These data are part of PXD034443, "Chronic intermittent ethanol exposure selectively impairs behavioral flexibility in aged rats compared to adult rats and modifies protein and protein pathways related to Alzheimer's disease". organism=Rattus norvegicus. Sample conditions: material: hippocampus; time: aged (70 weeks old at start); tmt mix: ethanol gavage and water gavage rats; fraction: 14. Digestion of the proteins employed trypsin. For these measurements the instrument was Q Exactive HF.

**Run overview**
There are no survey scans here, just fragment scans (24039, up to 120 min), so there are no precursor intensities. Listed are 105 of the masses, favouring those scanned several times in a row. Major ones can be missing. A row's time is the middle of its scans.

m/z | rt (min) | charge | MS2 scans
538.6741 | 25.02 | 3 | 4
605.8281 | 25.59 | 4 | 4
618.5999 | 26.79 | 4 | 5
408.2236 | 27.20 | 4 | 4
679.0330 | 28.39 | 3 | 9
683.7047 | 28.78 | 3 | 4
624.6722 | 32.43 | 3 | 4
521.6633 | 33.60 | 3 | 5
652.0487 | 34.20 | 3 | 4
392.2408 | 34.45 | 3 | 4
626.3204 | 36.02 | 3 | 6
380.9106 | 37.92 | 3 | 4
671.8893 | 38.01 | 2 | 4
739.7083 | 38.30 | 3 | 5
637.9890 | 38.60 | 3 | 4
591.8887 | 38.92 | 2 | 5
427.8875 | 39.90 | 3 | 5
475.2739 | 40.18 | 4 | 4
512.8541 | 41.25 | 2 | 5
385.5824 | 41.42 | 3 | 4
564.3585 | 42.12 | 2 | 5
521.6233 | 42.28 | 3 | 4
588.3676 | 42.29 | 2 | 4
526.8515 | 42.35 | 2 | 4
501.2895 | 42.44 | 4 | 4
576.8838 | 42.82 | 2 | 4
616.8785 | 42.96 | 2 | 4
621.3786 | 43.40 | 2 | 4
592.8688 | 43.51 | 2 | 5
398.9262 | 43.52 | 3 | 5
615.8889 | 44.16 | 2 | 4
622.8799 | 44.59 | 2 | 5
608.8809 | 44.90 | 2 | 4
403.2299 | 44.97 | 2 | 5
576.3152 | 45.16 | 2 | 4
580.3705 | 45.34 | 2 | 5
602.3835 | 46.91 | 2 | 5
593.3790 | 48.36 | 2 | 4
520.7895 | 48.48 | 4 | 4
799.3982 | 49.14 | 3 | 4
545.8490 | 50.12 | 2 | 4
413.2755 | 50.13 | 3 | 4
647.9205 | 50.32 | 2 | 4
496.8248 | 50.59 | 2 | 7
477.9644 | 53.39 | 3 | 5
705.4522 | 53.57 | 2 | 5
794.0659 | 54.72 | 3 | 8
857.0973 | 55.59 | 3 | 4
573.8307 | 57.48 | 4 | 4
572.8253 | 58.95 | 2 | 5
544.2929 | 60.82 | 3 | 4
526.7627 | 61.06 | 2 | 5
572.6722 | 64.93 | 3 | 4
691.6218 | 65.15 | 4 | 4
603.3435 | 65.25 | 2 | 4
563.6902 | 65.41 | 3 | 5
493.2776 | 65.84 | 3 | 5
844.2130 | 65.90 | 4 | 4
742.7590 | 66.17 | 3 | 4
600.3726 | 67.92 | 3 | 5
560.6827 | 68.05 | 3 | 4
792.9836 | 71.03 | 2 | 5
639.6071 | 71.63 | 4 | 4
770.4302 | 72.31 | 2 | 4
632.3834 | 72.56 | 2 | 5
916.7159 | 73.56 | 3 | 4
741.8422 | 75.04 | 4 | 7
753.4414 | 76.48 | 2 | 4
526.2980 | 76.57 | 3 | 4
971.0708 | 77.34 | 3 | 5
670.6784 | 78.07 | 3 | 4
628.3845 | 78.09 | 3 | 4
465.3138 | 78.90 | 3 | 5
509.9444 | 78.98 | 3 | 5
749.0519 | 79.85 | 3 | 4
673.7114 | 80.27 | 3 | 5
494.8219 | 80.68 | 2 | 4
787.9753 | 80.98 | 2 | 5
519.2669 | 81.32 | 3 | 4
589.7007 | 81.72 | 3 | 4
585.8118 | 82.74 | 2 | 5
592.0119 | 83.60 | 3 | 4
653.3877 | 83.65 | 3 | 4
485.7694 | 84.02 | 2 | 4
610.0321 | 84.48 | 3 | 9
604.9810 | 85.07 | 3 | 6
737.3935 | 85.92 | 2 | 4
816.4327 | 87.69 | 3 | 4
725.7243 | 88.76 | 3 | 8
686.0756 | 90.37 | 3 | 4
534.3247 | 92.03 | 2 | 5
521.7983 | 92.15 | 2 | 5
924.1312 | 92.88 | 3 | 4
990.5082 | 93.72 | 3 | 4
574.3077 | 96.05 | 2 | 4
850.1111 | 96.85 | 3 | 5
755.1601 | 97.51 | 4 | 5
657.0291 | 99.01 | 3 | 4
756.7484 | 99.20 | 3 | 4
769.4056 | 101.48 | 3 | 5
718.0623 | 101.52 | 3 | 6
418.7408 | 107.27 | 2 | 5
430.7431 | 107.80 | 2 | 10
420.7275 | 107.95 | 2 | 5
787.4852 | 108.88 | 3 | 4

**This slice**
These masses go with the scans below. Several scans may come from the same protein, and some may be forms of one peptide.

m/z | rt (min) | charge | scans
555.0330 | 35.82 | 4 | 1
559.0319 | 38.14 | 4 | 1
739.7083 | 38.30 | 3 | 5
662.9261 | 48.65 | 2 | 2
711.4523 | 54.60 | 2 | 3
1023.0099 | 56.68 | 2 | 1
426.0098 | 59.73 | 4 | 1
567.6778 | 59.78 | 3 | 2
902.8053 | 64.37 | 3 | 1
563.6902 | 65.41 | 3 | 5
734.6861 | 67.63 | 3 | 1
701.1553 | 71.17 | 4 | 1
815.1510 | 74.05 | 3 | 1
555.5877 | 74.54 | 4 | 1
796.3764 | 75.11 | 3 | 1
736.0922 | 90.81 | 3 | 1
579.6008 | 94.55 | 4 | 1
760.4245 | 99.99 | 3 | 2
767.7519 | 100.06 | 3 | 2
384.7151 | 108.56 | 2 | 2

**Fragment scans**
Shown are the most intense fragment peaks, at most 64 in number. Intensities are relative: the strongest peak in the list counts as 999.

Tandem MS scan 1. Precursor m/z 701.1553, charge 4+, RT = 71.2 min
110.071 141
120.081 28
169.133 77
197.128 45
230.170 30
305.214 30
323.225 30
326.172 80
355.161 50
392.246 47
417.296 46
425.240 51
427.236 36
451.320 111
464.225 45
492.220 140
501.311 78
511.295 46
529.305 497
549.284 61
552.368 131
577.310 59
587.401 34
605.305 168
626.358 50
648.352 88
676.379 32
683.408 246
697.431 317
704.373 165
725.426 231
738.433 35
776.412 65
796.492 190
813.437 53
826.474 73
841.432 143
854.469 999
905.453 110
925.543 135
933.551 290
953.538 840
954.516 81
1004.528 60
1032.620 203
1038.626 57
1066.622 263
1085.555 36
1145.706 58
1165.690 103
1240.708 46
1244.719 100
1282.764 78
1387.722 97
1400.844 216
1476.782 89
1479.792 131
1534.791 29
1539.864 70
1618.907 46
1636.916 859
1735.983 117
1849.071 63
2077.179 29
Call: [TMTpro]-SHPVEVLVPGAEHIVHLMTK[TMTpro] (prob. 0.99)
Peak identities: y(1) (451.32); y(2) (552.37); y(3) (683.41); y(4) (796.49); y(5) (933.55); y(6) (1032.62); y(7) (1145.71); y(8) (1282.76); y(11) (1539.86); y(12) (1636.92); y(13) (1735.98); y(14) (1849.07); y(16) (2077.18); b(1) (392.25); b(2) (529.31); b(3) (626.36); b(4) (725.43); b(5) (854.47); b(6) (953.54); b(7) (1066.62); b(8) (1165.69); y(12)-H2O (1618.91); b(2)-H2O (511.30); a(2) (501.31); a(4) (697.43); a(5) (826.47); a(6) (925.54); a(7) (1038.63); int. PV-CO (169.13); int. PV (197.13); int. PVE (326.17); int. PGAE (355.16); int. PVEV (425.24); int. PGAEH (492.22); int. PGAEHI (605.31); H immonium (110.07); whole tag (305.21)

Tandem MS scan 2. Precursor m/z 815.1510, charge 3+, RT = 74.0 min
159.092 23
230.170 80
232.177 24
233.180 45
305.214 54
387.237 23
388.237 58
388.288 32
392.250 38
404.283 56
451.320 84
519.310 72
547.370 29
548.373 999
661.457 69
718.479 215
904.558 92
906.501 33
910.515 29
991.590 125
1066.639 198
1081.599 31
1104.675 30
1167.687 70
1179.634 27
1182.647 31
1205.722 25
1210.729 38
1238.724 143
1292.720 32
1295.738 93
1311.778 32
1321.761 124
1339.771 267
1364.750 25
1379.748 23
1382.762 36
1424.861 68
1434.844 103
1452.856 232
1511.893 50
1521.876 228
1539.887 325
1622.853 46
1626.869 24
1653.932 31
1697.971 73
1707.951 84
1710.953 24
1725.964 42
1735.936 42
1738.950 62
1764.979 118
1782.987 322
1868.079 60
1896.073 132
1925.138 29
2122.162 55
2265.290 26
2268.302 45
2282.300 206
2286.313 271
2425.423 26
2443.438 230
Call: [TMTpro]-VDK[TMTpro]DTATLSWGLPK[TMTpro] (prob. 0.99)
Peak identities: y(1) (451.32); y(2) (548.37); y(3) (661.46); y(4) (718.48); y(5) (904.56); y(6) (991.59); y(7) (1104.68); y(8) (1205.72); y(12) (1925.14); b(1) (404.28); b(2) (519.31); b(4) (1066.64); b(5) (1167.69); b(6) (1238.72); b(7) (1339.77); b(8) (1452.86); b(9) (1539.89); b(10) (1725.96); b(11) (1782.99); b(12) (1896.07); b(7)-H2O (1321.76); b(8)-H2O (1434.84); b(9)-H2O (1521.88); b(10)-H2O (1707.95); b(11)-H2O (1764.98); a(6) (1210.73); a(7) (1311.78); a(8) (1424.86); a(9) (1511.89); a(10) (1697.97); a(12) (1868.08); p (2443.44); W immonium (159.09); whole tag (305.21)

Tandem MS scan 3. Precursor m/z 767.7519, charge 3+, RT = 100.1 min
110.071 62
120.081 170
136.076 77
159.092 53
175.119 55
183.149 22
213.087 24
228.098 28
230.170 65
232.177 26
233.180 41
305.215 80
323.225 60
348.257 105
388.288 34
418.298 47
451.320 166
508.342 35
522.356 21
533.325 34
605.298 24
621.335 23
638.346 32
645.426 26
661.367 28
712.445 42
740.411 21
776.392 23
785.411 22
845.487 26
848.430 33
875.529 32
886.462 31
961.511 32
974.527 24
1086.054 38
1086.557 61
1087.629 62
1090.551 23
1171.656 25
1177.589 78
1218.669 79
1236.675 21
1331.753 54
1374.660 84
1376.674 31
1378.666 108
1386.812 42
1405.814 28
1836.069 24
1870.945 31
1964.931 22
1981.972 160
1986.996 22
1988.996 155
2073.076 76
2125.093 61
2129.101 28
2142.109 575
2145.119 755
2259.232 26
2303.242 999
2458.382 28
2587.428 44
Call: [TMTpro]-GFEFTLMVVGESGLGK[TMTpro], carrying a sodium ion in place of a proton (+21.982 Da) at an undetermined site (prob. 0.40)
Peak identities: y(1) (451.32); y(2) (508.34); y(9) (1171.66); b(3) (638.35); b(4) (785.41); b(5) (886.46); y(15)-H2O(2+) (961.51); F immonium (120.08); whole tag (305.22)

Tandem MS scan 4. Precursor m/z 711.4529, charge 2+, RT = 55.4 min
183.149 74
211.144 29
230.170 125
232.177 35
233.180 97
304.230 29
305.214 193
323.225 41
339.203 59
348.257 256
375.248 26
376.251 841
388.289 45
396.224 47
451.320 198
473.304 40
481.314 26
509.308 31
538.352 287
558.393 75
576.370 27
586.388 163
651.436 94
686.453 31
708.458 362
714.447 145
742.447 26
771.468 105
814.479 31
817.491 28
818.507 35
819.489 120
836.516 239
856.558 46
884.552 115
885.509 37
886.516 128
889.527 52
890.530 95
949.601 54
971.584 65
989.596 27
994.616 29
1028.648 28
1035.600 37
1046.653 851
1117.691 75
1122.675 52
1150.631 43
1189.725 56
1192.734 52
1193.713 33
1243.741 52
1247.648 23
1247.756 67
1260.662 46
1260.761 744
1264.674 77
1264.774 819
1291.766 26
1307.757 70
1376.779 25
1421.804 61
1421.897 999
Call: [TMTpro]-APIQGLSK[TMTpro] (prob. 0.99)
Peak identities: y(1) (451.32); y(2) (538.35); y(3) (651.44); y(4) (708.46); y(5) (836.52); y(6) (949.60); y(7) (1046.65); b(1) (376.25); b(2) (473.30); b(3) (586.39); b(4) (714.45); b(5) (771.47); b(6) (884.55); b(7) (971.58); y(5)-H2O (818.51); y(5)-NH3 (819.49); y(7)-H2O (1028.65); a(1) (348.26); a(3) (558.39); a(4) (686.45); a(6) (856.56); p (1421.90); int. PI-CO (183.15); int. PI (211.14); int. PIQ (339.20); int. PIQG (396.22); int. PIQGL (509.31); whole tag (305.21)

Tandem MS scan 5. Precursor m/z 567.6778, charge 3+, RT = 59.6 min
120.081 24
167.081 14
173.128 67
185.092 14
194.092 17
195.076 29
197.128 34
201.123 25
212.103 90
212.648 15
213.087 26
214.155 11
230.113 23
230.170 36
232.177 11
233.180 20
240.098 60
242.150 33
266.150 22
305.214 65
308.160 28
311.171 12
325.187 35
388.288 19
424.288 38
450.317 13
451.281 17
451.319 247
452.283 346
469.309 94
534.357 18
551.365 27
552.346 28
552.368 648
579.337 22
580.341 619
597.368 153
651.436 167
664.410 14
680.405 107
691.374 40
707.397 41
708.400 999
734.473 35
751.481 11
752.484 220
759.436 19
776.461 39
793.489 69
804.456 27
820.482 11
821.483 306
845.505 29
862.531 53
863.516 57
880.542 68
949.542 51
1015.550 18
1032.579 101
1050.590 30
Call: [TMTpro]-FQQIQTVTK[TMTpro] (prob. 0.99)
Peak identities: y(1) (451.32); y(2) (552.37); y(3) (651.44); y(4) (752.48); y(5) (880.54); b(1) (452.28); b(2) (580.34); b(3) (708.40); b(4) (821.48); b(5) (949.54); b(6) (1050.59); y(2)-H2O (534.36); y(4)-H2O (734.47); y(5)-H2O (862.53); y(5)-NH3 (863.52); b(3)-NH3 (691.37); b(4)-NH3 (804.46); b(6)-H2O (1032.58); a(1) (424.29); a(2) (552.35); a(3) (680.41); a(4) (793.49); int. TV-CO (173.13); int. TV (201.12); int. QT-H2O (212.10); int. QI-CO (214.16); int. QT (230.11); int. QI (242.15); F immonium (120.08); whole tag (305.21)

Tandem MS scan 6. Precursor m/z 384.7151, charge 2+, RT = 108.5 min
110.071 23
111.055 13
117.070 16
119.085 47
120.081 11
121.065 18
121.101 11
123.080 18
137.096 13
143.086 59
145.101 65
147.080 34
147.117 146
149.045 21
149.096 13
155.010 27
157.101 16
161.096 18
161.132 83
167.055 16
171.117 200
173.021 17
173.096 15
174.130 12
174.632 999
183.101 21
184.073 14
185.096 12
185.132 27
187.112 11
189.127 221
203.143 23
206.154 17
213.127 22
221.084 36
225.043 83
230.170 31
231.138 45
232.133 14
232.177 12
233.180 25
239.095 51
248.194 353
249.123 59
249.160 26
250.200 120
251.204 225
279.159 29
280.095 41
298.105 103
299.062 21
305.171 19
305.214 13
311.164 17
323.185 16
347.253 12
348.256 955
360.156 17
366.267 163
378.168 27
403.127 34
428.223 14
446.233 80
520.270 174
Call: no reliable match

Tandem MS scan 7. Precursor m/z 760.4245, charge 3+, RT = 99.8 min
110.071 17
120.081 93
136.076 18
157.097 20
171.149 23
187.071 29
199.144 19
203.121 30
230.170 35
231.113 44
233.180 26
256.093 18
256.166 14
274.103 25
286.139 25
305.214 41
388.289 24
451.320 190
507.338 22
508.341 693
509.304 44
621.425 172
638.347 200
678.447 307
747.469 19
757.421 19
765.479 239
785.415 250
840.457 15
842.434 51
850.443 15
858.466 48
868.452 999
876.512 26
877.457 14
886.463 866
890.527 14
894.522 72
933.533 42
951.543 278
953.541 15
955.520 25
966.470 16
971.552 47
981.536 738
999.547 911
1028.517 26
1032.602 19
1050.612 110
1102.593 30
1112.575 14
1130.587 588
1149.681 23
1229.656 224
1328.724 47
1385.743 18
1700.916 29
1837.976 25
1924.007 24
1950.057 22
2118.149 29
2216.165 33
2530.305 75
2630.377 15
Call: [TMTpro]-GFEFTLMVVGESGLGK[TMTpro] (prob. 0.99)
Peak identities: y(1) (451.32); y(2) (508.34); y(3) (621.43); y(4) (678.45); y(5) (765.48); y(6) (894.52); y(7) (951.54); y(8) (1050.61); y(9) (1149.68); b(2) (509.30); b(3) (638.35); b(4) (785.42); b(5) (886.46); b(6) (999.55); b(7) (1130.59); b(8) (1229.66); b(9) (1328.72); b(10) (1385.74); y(5)-H2O (747.47); y(6)-H2O (876.51); y(7)-H2O (933.53); y(8)-H2O (1032.60); b(5)-H2O (868.45); b(6)-H2O (981.54); b(7)-H2O (1112.58); a(4) (757.42); a(5) (858.47); a(6) (971.55); a(7) (1102.59); int. VG (157.10); int. VV-CO (171.15); int. GE (187.07); int. VV (199.14); int. GES-H2O (256.09); int. VVG (256.17); int. GES (274.10); int. VGE (286.14); F immonium (120.08); whole tag (305.21)

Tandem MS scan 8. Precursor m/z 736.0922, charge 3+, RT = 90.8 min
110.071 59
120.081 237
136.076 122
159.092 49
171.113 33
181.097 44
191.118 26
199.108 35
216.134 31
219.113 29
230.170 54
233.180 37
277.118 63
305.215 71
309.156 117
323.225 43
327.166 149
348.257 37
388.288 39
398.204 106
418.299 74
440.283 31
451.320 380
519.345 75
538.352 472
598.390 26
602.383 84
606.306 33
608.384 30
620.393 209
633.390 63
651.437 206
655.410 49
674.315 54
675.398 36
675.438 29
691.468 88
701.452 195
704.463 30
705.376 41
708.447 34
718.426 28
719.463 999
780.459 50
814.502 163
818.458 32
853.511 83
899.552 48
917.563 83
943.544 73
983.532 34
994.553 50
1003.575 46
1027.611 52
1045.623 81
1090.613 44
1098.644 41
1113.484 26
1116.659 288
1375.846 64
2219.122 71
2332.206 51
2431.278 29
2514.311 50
Call: [TMTpro]-LTTVPTQAFEYLSK[TMTpro] (prob. 0.99)
Peak identities: y(1) (451.32); y(2) (538.35); y(3) (651.44); y(4) (814.50); y(5) (943.54); y(6) (1090.61); b(1) (418.30); b(2) (519.35); b(3) (620.39); b(4) (719.46); b(6) (917.56); b(7) (1045.62); b(8) (1116.66); b(3)-H2O (602.38); b(4)-H2O (701.45); b(6)-H2O (899.55); b(7)-H2O (1027.61); b(8)-H2O (1098.64); a(4) (691.47); int. PT-CO (171.11); int. PT-H2O (181.10); int. AF-CO (191.12); int. PT (199.11); int. AF (219.11); int. FE (277.12); int. PTQ-H2O (309.16); int. PTQ (327.17); int. PTQA (398.20); int. PTQAFE (674.32); F immonium (120.08); Y immonium (136.08); whole tag (305.22)

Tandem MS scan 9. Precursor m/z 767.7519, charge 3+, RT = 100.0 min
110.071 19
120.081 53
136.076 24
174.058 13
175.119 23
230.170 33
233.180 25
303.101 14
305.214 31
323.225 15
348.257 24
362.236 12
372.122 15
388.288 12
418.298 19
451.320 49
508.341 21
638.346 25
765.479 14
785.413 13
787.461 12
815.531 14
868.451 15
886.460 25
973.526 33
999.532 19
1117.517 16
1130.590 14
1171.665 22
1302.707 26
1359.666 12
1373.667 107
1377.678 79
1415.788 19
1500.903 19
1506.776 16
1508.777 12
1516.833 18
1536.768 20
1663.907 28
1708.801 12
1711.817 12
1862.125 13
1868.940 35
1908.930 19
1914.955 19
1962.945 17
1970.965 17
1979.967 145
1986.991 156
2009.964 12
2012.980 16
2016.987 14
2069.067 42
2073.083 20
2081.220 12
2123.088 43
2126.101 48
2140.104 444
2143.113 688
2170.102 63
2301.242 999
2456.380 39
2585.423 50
Call: [TMTpro]-GFEFTLMVVGESGLGK[TMTpro] and a sodium ion in place of a proton (+21.982 Da), position not fixed by the fragments (prob. 0.40)
Peak identities: y(1) (451.32); y(2) (508.34); y(5) (765.48); y(7) (973.53); y(9) (1171.67); y(10) (1302.71); y(11) (1415.79); y(12) (1516.83); y(13) (1663.91); b(1) (362.24); b(3) (638.35); b(4) (785.41); b(5) (886.46); b(7) (1130.59); b(11) (1536.77); b(5)-H2O (868.45); a(11) (1508.78); p (2301.24); F immonium (120.08); whole tag (305.21)

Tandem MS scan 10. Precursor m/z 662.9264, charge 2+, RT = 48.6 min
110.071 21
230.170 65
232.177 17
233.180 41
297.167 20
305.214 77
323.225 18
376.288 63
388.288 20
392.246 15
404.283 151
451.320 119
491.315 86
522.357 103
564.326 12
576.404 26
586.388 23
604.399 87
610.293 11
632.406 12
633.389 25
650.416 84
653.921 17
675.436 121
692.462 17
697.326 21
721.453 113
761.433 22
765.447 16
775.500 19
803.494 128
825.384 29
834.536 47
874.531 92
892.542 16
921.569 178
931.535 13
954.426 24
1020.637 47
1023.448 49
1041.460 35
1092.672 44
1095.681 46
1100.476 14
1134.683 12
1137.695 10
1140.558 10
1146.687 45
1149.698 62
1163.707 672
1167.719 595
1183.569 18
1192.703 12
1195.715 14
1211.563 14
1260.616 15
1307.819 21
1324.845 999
Call: [TMTpro]-VSLAQAK[TMTpro] (prob. 0.99)
Peak identities: y(1) (451.32); y(2) (522.36); y(3) (650.42); y(4) (721.45); y(5) (834.54); y(6) (921.57); b(1) (404.28); b(2) (491.32); b(3) (604.40); b(4) (675.44); b(5) (803.49); b(6) (874.53); y(3)-H2O (632.41); y(3)-NH3 (633.39); b(3)-H2O (586.39); a(1) (376.29); a(3) (576.40); a(5) (775.50); p-H2O(2+) (653.92); p (1324.85); whole tag (305.21)

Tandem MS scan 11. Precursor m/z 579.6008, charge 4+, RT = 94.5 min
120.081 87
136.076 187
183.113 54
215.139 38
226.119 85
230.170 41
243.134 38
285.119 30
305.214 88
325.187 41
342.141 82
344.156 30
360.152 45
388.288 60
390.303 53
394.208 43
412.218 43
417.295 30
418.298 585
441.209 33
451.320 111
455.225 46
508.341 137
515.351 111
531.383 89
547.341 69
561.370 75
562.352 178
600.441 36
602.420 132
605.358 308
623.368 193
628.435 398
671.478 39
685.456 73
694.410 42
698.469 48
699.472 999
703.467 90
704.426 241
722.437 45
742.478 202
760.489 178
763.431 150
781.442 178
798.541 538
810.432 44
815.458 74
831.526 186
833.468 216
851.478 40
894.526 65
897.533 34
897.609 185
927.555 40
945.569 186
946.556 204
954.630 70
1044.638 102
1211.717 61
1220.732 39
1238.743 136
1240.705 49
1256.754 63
Call: [TMTpro]-LPLAVVGSNTIIEVN[Ammonia-loss]GK[TMTpro] (prob. 0.75)
Peak identities: y(1) (451.32); y(2) (508.34); y(3) (605.36); y(4) (704.43); y(5) (833.47); y(6) (946.56); b(1) (418.30); b(2) (515.35); b(3) (628.44); b(4) (699.47); b(5) (798.54); b(6) (897.61); b(7) (954.63); b(10) (1256.75); y(5)-H2O (815.46); b(10)-H2O (1238.74); a(1) (390.30); a(3) (600.44); a(4) (671.48); int. TI (215.14); int. IE (243.13); int. GSNT (360.15); whole tag (305.21)

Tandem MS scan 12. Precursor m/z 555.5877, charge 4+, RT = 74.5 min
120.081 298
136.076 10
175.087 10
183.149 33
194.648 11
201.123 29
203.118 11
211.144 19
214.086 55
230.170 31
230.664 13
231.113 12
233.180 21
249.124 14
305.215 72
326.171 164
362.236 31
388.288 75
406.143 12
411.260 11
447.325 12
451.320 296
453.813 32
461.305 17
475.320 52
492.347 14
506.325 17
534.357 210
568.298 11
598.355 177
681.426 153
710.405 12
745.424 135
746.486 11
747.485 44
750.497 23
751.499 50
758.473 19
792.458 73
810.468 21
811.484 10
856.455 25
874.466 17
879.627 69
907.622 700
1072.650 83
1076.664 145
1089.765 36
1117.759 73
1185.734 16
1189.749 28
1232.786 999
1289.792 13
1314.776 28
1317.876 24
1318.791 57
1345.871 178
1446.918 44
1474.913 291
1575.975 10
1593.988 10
Call: [TMTpro]-GLK[TMTpro]PLDIEFM[Oxidation]K[TMTpro] (prob. 0.99)
Peak identities: y(1) (451.32); y(2) (598.36); y(3) (745.42); y(4) (874.47); b(1) (362.24); b(2) (475.32); b(3) (907.62); b(5) (1117.76); b(6) (1232.79); b(7) (1345.87); b(8) (1474.91); y(2)-CH4SO (534.36); y(3)-CH4SO (681.43); y(4)-CH4SO (810.47); y(4)-H2O (856.46); a(2) (447.33); a(3) (879.63); a(5) (1089.77); a(7) (1317.88); a(8) (1446.92); int. PL-CO (183.15); int. PL (211.14); int. PLD (326.17); int. PLDIE (568.30); int. K[TMTpro]PLD (758.47); F immonium (120.08); whole tag (305.22)

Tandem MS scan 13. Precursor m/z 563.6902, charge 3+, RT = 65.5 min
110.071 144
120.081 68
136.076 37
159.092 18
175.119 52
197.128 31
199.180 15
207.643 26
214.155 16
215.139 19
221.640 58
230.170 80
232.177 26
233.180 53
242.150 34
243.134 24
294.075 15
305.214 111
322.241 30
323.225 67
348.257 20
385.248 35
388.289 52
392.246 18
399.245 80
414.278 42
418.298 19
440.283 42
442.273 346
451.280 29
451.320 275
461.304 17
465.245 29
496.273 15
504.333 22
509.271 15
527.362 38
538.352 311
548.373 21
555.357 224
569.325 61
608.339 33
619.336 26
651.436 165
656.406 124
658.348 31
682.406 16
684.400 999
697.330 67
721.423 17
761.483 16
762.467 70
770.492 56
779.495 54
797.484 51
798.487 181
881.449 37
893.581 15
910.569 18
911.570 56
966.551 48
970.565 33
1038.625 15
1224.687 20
Call: [TMTpro]-HLEILQLSK[TMTpro] (prob. 0.99)
Peak identities: y(1) (451.32); y(2) (538.35); y(3) (651.44); y(4) (779.50); b(1) (442.27); b(1)(2+) (221.64); b(2) (555.36); b(3) (684.40); b(4) (797.48); b(4)(2+) (399.25); b(5) (910.57); b(6) (1038.63); y(4)-H2O (761.48); y(4)-NH3 (762.47); a(1) (414.28); a(2) (527.36); a(3) (656.41); int. LQ-CO (214.16); int. LE-CO (215.14); int. LQ (242.15); int. LE (243.13); H immonium (110.07); whole tag (305.21)

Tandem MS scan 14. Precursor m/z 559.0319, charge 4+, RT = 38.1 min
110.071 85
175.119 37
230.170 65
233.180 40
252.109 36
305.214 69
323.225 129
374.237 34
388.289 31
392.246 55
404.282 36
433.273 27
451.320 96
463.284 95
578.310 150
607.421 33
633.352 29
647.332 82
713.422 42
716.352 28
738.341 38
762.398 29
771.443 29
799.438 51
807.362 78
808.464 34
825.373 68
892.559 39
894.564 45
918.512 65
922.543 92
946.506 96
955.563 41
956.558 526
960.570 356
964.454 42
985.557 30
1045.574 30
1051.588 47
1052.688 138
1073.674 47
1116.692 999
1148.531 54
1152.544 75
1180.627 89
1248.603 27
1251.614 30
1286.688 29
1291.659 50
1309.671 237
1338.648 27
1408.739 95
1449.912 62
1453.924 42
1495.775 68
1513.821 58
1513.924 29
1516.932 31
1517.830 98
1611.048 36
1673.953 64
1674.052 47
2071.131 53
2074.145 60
Call: [TMTpro]-SADC[Carbamidomethyl]SVEEEPW[Dioxidation]K[TMTpro]R (prob. 0.90)
Peak identities: y(1) (175.12); y(2) (607.42); y(4) (922.54); y(5) (1051.59); y(6) (1180.63); y(7) (1309.67); y(8) (1408.74); y(9) (1495.78); b(1) (392.25); b(2) (463.28); b(3) (578.31); b(4) (738.34); b(5) (825.37); y(3)-NH3 (808.46); y(7)-H2O (1291.66); b(5)-H2O (807.36); whole tag (305.21)

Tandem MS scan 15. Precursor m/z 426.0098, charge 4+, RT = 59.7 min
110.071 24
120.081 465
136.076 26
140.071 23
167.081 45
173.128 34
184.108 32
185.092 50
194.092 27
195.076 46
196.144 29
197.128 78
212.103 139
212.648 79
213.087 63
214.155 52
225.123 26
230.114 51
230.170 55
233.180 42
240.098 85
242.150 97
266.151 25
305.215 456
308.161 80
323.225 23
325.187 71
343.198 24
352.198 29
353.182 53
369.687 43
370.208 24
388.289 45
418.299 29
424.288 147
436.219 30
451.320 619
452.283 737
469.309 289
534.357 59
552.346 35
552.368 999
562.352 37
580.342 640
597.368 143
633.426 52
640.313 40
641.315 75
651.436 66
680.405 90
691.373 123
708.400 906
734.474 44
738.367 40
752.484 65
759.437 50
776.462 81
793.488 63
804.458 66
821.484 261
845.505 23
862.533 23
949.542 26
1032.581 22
The same neutral mass as scan 5, in a different charge state and at about the same time. The peaks in common include that scan's b(2), b(3), b(4), b(5), y(1), y(2), y(3) and y(4).
Call: [TMTpro]-FQQIQTVTK[TMTpro] (prob. 0.99)
Peak identities: y(1) (451.32); y(2) (552.37); y(3) (651.44); y(4) (752.48); b(1) (452.28); b(2) (580.34); b(3) (708.40); b(4) (821.48); b(5) (949.54); y(2)-H2O (534.36); y(3)-H2O (633.43); y(4)-H2O (734.47); y(5)-H2O (862.53); b(3)-NH3 (691.37); b(4)-NH3 (804.46); b(6)-H2O (1032.58); a(1) (424.29); a(2) (552.35); a(3) (680.41); a(4) (793.49); int. QT-H2O (212.10); int. QI-CO (214.16); int. QT (230.11); int. QI (242.15); int. IQT-H2O (325.19); int. IQT (343.20); int. QQI (370.21); F immonium (120.08); whole tag (305.22)

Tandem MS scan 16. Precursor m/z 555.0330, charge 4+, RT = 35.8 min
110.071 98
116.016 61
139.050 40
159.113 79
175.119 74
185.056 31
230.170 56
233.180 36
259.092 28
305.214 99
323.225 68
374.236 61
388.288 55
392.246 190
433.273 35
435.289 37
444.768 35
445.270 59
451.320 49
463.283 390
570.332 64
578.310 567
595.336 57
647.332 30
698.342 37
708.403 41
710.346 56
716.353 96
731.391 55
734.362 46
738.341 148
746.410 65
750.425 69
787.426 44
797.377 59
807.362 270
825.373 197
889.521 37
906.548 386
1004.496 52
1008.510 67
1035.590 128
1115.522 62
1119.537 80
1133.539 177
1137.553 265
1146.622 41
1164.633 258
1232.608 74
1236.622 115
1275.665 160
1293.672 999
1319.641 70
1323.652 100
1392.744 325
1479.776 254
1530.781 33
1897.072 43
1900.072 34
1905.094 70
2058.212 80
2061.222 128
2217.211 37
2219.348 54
Relative to scan 14, the neutral mass is about 16.00 Da lighter. The peaks in common include scan 14's b(1), b(2), b(3), b(4), b(5) and y(1). Moved by the same mass: scan 14's y(4) to 906.55, y(5) to 1035.59, y(6) to 1164.63, y(7) to 1293.67, y(8) to 1392.74.
Call: [TMTpro]-SADC[Carbamidomethyl]SVEEEPW[Oxidation]K[TMTpro]R (prob. 0.60); [TMTpro]-SADC[Carbamidomethyl]SVEEEP[Oxidation]WK[TMTpro]R (prob. 0.15)
Peak identities, assuming the first: y(1) (175.12); y(4) (906.55); y(5) (1035.59); y(6) (1164.63); y(7) (1293.67); y(8) (1392.74); y(9) (1479.78); b(1) (392.25); b(2) (463.28); b(3) (578.31); b(4) (738.34); b(5) (825.37); y(4)-NH3 (889.52); y(6)-H2O (1146.62); y(7)-H2O (1275.67); y(9)-H2O(2+) (731.39); b(2)-H2O (445.27); b(5)-H2O (807.36); a(2) (435.29); a(4) (710.35); a(5) (797.38); int. EE (259.09); whole tag (305.21)

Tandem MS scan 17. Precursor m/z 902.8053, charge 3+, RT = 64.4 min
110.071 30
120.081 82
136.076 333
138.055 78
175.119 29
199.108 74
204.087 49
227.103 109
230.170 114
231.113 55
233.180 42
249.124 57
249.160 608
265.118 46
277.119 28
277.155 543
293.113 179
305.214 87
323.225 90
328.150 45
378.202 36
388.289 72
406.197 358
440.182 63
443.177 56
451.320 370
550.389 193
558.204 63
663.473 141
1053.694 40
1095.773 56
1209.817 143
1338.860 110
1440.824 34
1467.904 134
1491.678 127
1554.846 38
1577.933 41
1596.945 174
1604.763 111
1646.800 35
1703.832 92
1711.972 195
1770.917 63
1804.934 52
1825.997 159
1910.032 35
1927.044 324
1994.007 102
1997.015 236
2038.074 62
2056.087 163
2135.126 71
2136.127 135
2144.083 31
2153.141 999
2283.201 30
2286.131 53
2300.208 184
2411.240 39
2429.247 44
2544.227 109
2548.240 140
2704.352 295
Call: IYEFPETDDEEENK[TMTpro]LVK[TMTpro] (prob. 0.99)
Peak identities: y(1) (451.32); y(2) (550.39); y(3) (663.47); y(4) (1095.77); y(5) (1209.82); y(6) (1338.86); y(7) (1467.90); y(8) (1596.95); y(9) (1711.97); b(2) (277.16); b(3) (406.20); y(11)-H2O (1910.03); y(13)-H2O (2136.13); y(14)-H2O (2283.20); a(2) (249.16); a(3) (378.20); int. PE-CO (199.11); int. PE (227.10); int. EF-CO (249.12); int. YE-CO (265.12); int. EF (277.12); int. YE (293.11); int. PET (328.15); int. YEF (440.18); int. PETD (443.18); int. PETDD (558.20); F immonium (120.08); Y immonium (136.08); whole tag (305.21)

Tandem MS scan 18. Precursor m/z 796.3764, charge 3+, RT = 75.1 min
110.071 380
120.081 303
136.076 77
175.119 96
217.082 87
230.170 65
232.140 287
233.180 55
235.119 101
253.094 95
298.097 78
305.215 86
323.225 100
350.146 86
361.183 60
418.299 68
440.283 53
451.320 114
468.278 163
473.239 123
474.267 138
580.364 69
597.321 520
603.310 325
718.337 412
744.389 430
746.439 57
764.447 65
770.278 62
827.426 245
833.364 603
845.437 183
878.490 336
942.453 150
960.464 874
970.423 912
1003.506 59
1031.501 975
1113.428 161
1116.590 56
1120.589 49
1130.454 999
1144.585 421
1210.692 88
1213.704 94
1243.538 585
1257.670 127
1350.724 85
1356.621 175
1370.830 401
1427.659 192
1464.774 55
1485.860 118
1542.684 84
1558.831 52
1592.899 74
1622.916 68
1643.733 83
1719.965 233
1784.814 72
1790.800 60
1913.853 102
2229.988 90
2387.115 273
Call: [TMTpro]-YEFTDALLC[Carbamidomethyl]HDDELEGR (prob. 0.99)
Peak identities: y(1) (175.12); y(2) (232.14); y(3) (361.18); y(4) (474.27); y(5) (603.31); y(6) (718.34); y(7) (833.36); y(8) (970.42); y(9) (1130.45); y(10) (1243.54); y(11) (1356.62); y(12) (1427.66); y(13) (1542.68); y(14) (1643.73); y(15) (1790.80); b(1) (468.28); b(2) (597.32); b(3) (744.39); b(4) (845.44); b(5) (960.46); b(6) (1031.50); b(7) (1144.59); b(8) (1257.67); b(12) (1784.81); b(13) (1913.85); y(9)-NH3 (1113.43); b(4)-H2O (827.43); b(5)-H2O (942.45); a(1) (440.28); a(6) (1003.51); a(7) (1116.59); p (2387.12); int. TD (217.08); int. HD (253.09); int. C[Carbamidomethyl]H (298.10); H immonium (110.07); F immonium (120.08); Y immonium (136.08); whole tag (305.22)

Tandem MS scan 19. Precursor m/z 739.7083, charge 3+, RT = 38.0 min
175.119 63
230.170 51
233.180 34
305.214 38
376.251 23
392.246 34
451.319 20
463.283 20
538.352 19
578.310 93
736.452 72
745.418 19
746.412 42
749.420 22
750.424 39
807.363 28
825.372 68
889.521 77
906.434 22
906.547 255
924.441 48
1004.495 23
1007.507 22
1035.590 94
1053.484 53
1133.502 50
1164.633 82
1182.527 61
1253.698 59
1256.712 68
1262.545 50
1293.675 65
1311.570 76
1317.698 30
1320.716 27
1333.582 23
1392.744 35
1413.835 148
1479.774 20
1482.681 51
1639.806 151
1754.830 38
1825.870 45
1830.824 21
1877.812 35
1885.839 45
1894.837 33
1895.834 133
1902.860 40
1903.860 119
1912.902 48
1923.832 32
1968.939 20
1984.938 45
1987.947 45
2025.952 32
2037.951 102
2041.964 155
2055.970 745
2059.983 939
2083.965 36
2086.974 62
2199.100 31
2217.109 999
Against scan 14, the neutral mass is about 16.00 Da lighter. Shared peaks include scan 14's b(1), b(2), b(3), b(5) and y(1). Shifted by that mass: that scan's y(4) to 906.55, y(5) to 1035.59, y(6) to 1164.63, y(7) to 1293.68, y(8) to 1392.74.
Call: [TMTpro]-SADC[Carbamidomethyl]SVEEEPW[Oxidation]K[TMTpro]R (prob. 0.60); [TMTpro]-SADC[Carbamidomethyl]SVEEEP[Oxidation]WK[TMTpro]R (prob. 0.15)
Peak identities, assuming the first: y(1) (175.12); y(4) (906.55); y(5) (1035.59); y(6) (1164.63); y(7) (1293.68); y(8) (1392.74); y(9) (1479.77); y(10) (1639.81); y(11) (1754.83); y(12) (1825.87); b(1) (392.25); b(2) (463.28); b(3) (578.31); b(5) (825.37); b(6) (924.44); b(7) (1053.48); b(8) (1182.53); b(9) (1311.57); y(4)-NH3 (889.52); b(5)-H2O (807.36); b(6)-H2O (906.43); p (2217.11); whole tag (305.21)

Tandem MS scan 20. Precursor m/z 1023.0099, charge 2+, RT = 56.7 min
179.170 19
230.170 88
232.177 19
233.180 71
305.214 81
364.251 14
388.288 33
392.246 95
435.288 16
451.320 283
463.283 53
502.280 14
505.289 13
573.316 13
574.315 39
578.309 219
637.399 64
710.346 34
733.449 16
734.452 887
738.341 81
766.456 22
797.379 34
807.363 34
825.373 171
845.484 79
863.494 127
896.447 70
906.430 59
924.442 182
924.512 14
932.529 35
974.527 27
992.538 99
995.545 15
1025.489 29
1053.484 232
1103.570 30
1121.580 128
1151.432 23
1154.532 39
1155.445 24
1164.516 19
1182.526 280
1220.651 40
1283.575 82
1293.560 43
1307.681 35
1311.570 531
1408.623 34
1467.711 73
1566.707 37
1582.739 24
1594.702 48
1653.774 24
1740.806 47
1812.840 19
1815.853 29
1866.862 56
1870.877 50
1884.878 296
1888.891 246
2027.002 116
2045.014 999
Against scan 14, the neutral mass is about 188.09 Da lighter. The peaks in common include that scan's b(1), b(2), b(3), b(4) and b(5). Moved by the same mass: scan 14's y(4) to 734.45 (y(3) here), y(5) to 863.49 (y(4) here), y(6) to 992.54 (y(5) here), y(7) to 1121.58 (y(6) here), y(8) to 1220.65 (y(7) here).
Call: [TMTpro]-SADC[Carbamidomethyl]SVEEEPWK[TMTpro] (prob. 0.99)
Peak identities: y(1) (451.32); y(2) (637.40); y(3) (734.45); y(4) (863.49); y(5) (992.54); y(6) (1121.58); y(7) (1220.65); y(8) (1307.68); y(9) (1467.71); y(10) (1582.74); y(11) (1653.77); b(1) (392.25); b(2) (463.28); b(3) (578.31); b(4) (738.34); b(5) (825.37); b(6) (924.44); b(7) (1053.48); b(8) (1182.53); b(9) (1311.57); b(10) (1408.62); b(11) (1594.70); y(4)-H2O (845.48); y(5)-H2O (974.53); y(6)-H2O (1103.57); b(5)-H2O (807.36); b(6)-H2O (906.43); b(8)-H2O (1164.52); b(9)-H2O (1293.56); a(1) (364.25); a(2) (435.29); a(4) (710.35); a(5) (797.38); a(6) (896.45); a(7) (1025.49); a(8) (1154.53); a(9) (1283.58); a(11) (1566.71); p (2045.01); whole tag (305.21)

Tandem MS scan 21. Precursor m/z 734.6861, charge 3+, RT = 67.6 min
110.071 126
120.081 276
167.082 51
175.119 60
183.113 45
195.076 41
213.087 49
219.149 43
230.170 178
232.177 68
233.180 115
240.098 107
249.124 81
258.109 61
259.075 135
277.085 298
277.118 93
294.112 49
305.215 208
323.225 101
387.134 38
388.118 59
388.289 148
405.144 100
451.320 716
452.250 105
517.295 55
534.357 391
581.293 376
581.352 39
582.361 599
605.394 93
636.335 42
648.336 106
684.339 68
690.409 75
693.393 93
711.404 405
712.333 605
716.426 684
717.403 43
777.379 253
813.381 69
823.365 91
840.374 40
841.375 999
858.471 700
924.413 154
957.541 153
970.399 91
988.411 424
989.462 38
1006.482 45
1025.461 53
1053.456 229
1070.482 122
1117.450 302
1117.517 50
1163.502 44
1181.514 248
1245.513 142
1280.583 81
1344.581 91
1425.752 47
Call: [TMTpro]-M[Oxidation]EMEM[Oxidation]EQVFEMK[TMTpro] (prob. 0.99)
Peak identities: y(1) (451.32); y(2) (582.36); y(3) (711.40); y(4) (858.47); y(5) (957.54); b(1) (452.25); b(2) (581.29); b(3) (712.33); b(4) (841.38); b(5) (988.41); b(6) (1117.45); b(7) (1245.51); b(8) (1344.58); y(3)-H2O (693.39); b(2)-CH4SO (517.30); b(3)-CH4SO (648.34); b(4)-CH4SO (777.38); b(4)-H2O (823.37); b(5)-CH4SO (924.41); b(5)-H2O (970.40); b(6)-CH4SO (1053.46); b(7)-CH4SO (1181.51); b(8)-CH4SO (1280.58); a(3) (684.34); a(4) (813.38); int. EQ-H2O (240.10); int. FE-CO (249.12); int. EQ (258.11); int. EM[Oxidation]-H2O (259.08); int. EM[Oxidation] (277.09); int. FE (277.12); int. M[Oxidation]EQ-H2O (387.13); int. M[Oxidation]EQ (405.14); F immonium (120.08); whole tag (305.22)

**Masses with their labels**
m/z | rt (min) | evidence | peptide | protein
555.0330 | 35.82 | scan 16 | [TMTpro]-SADC[Carbamidomethyl]SVEEEPW[Oxidation]K[TMTpro]R (uncertain) | Slc1a2, if the peptide is right
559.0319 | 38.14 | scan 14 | [TMTpro]-SADC[Carbamidomethyl]SVEEEPW[Dioxidation]K[TMTpro]R | Slc1a2
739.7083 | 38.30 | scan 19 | [TMTpro]-SADC[Carbamidomethyl]SVEEEPW[Oxidation]K[TMTpro]R (uncertain) | Slc1a2, if the peptide is right
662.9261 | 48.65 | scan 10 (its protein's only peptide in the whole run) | [TMTpro]-VSLAQAK[TMTpro] | Washc1 (rests on one peptide)
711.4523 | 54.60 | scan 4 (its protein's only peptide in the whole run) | [TMTpro]-APIQGLSK[TMTpro] | Cfap418 (rests on one peptide)
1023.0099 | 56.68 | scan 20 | [TMTpro]-SADC[Carbamidomethyl]SVEEEPWK[TMTpro] | Slc1a2
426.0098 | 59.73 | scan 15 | [TMTpro]-FQQIQTVTK[TMTpro] | Slc1a2
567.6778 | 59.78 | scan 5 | [TMTpro]-FQQIQTVTK[TMTpro] | Slc1a2
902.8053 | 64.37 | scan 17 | IYEFPETDDEEENK[TMTpro]LVK[TMTpro] | Septin7
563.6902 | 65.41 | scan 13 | [TMTpro]-HLEILQLSK[TMTpro] | Lrrc4b
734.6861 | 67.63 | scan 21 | [TMTpro]-M[Oxidation]EMEM[Oxidation]EQVFEMK[TMTpro] | Septin7
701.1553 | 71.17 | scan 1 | [TMTpro]-SHPVEVLVPGAEHIVHLMTK[TMTpro] | Chl1
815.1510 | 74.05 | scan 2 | [TMTpro]-VDK[TMTpro]DTATLSWGLPK[TMTpro] | Chl1
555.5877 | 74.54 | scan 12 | [TMTpro]-GLK[TMTpro]PLDIEFM[Oxidation]K[TMTpro] | Septin7
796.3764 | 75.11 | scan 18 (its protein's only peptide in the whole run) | [TMTpro]-YEFTDALLC[Carbamidomethyl]HDDELEGR | Ogfod1 (rests on one peptide)
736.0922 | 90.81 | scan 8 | [TMTpro]-LTTVPTQAFEYLSK[TMTpro] | Lrrc4b
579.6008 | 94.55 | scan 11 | [TMTpro]-LPLAVVGSNTIIEVN[Ammonia-loss]GK[TMTpro] (uncertain) | Septin7, if the peptide is right
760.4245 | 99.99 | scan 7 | [TMTpro]-GFEFTLMVVGESGLGK[TMTpro] | Septin7 (or a close relative)
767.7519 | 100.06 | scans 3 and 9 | [TMTpro]-GFEFTLMVVGESGLGK[TMTpro] + a sodium ion in place of a proton (+21.982 Da) (site open) (only a guess) | Septin7 (or a close relative), if the peptide is right
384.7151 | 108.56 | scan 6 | unlabelled | -

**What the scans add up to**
- Scans 1 and 2: 2 peptides of Neural cell adhesion molecule L1-like protein (Chl1, M0RC17). These scans cover residues 942-955 and 1047-1066 of its 1224 residues.
- Scans 5, 14, 15 and 20: 3 peptides of Excitatory amino acid transporter 2 (Slc1a2, P31596). These scans cover residues 185-193 and 559-571 of its 573 residues. Scans 16 and 19 may belong here too.
- Scans 7, 12, 17 and 21: 4 peptides of Septin-7 (Septin7, Q9WVC0). These scans cover residues 47-62, 170-180, 221-237 and 352-363 of its 436 residues. 1 of the peptides could also come from a close relative. Scans 3, 9 and 11 may belong here too.
- Scans 8 and 13: 2 peptides of Leucine-rich repeat-containing protein 4B (Lrrc4b, P0CC10). These scans cover residues 113-121 and 148-161 of its 709 residues.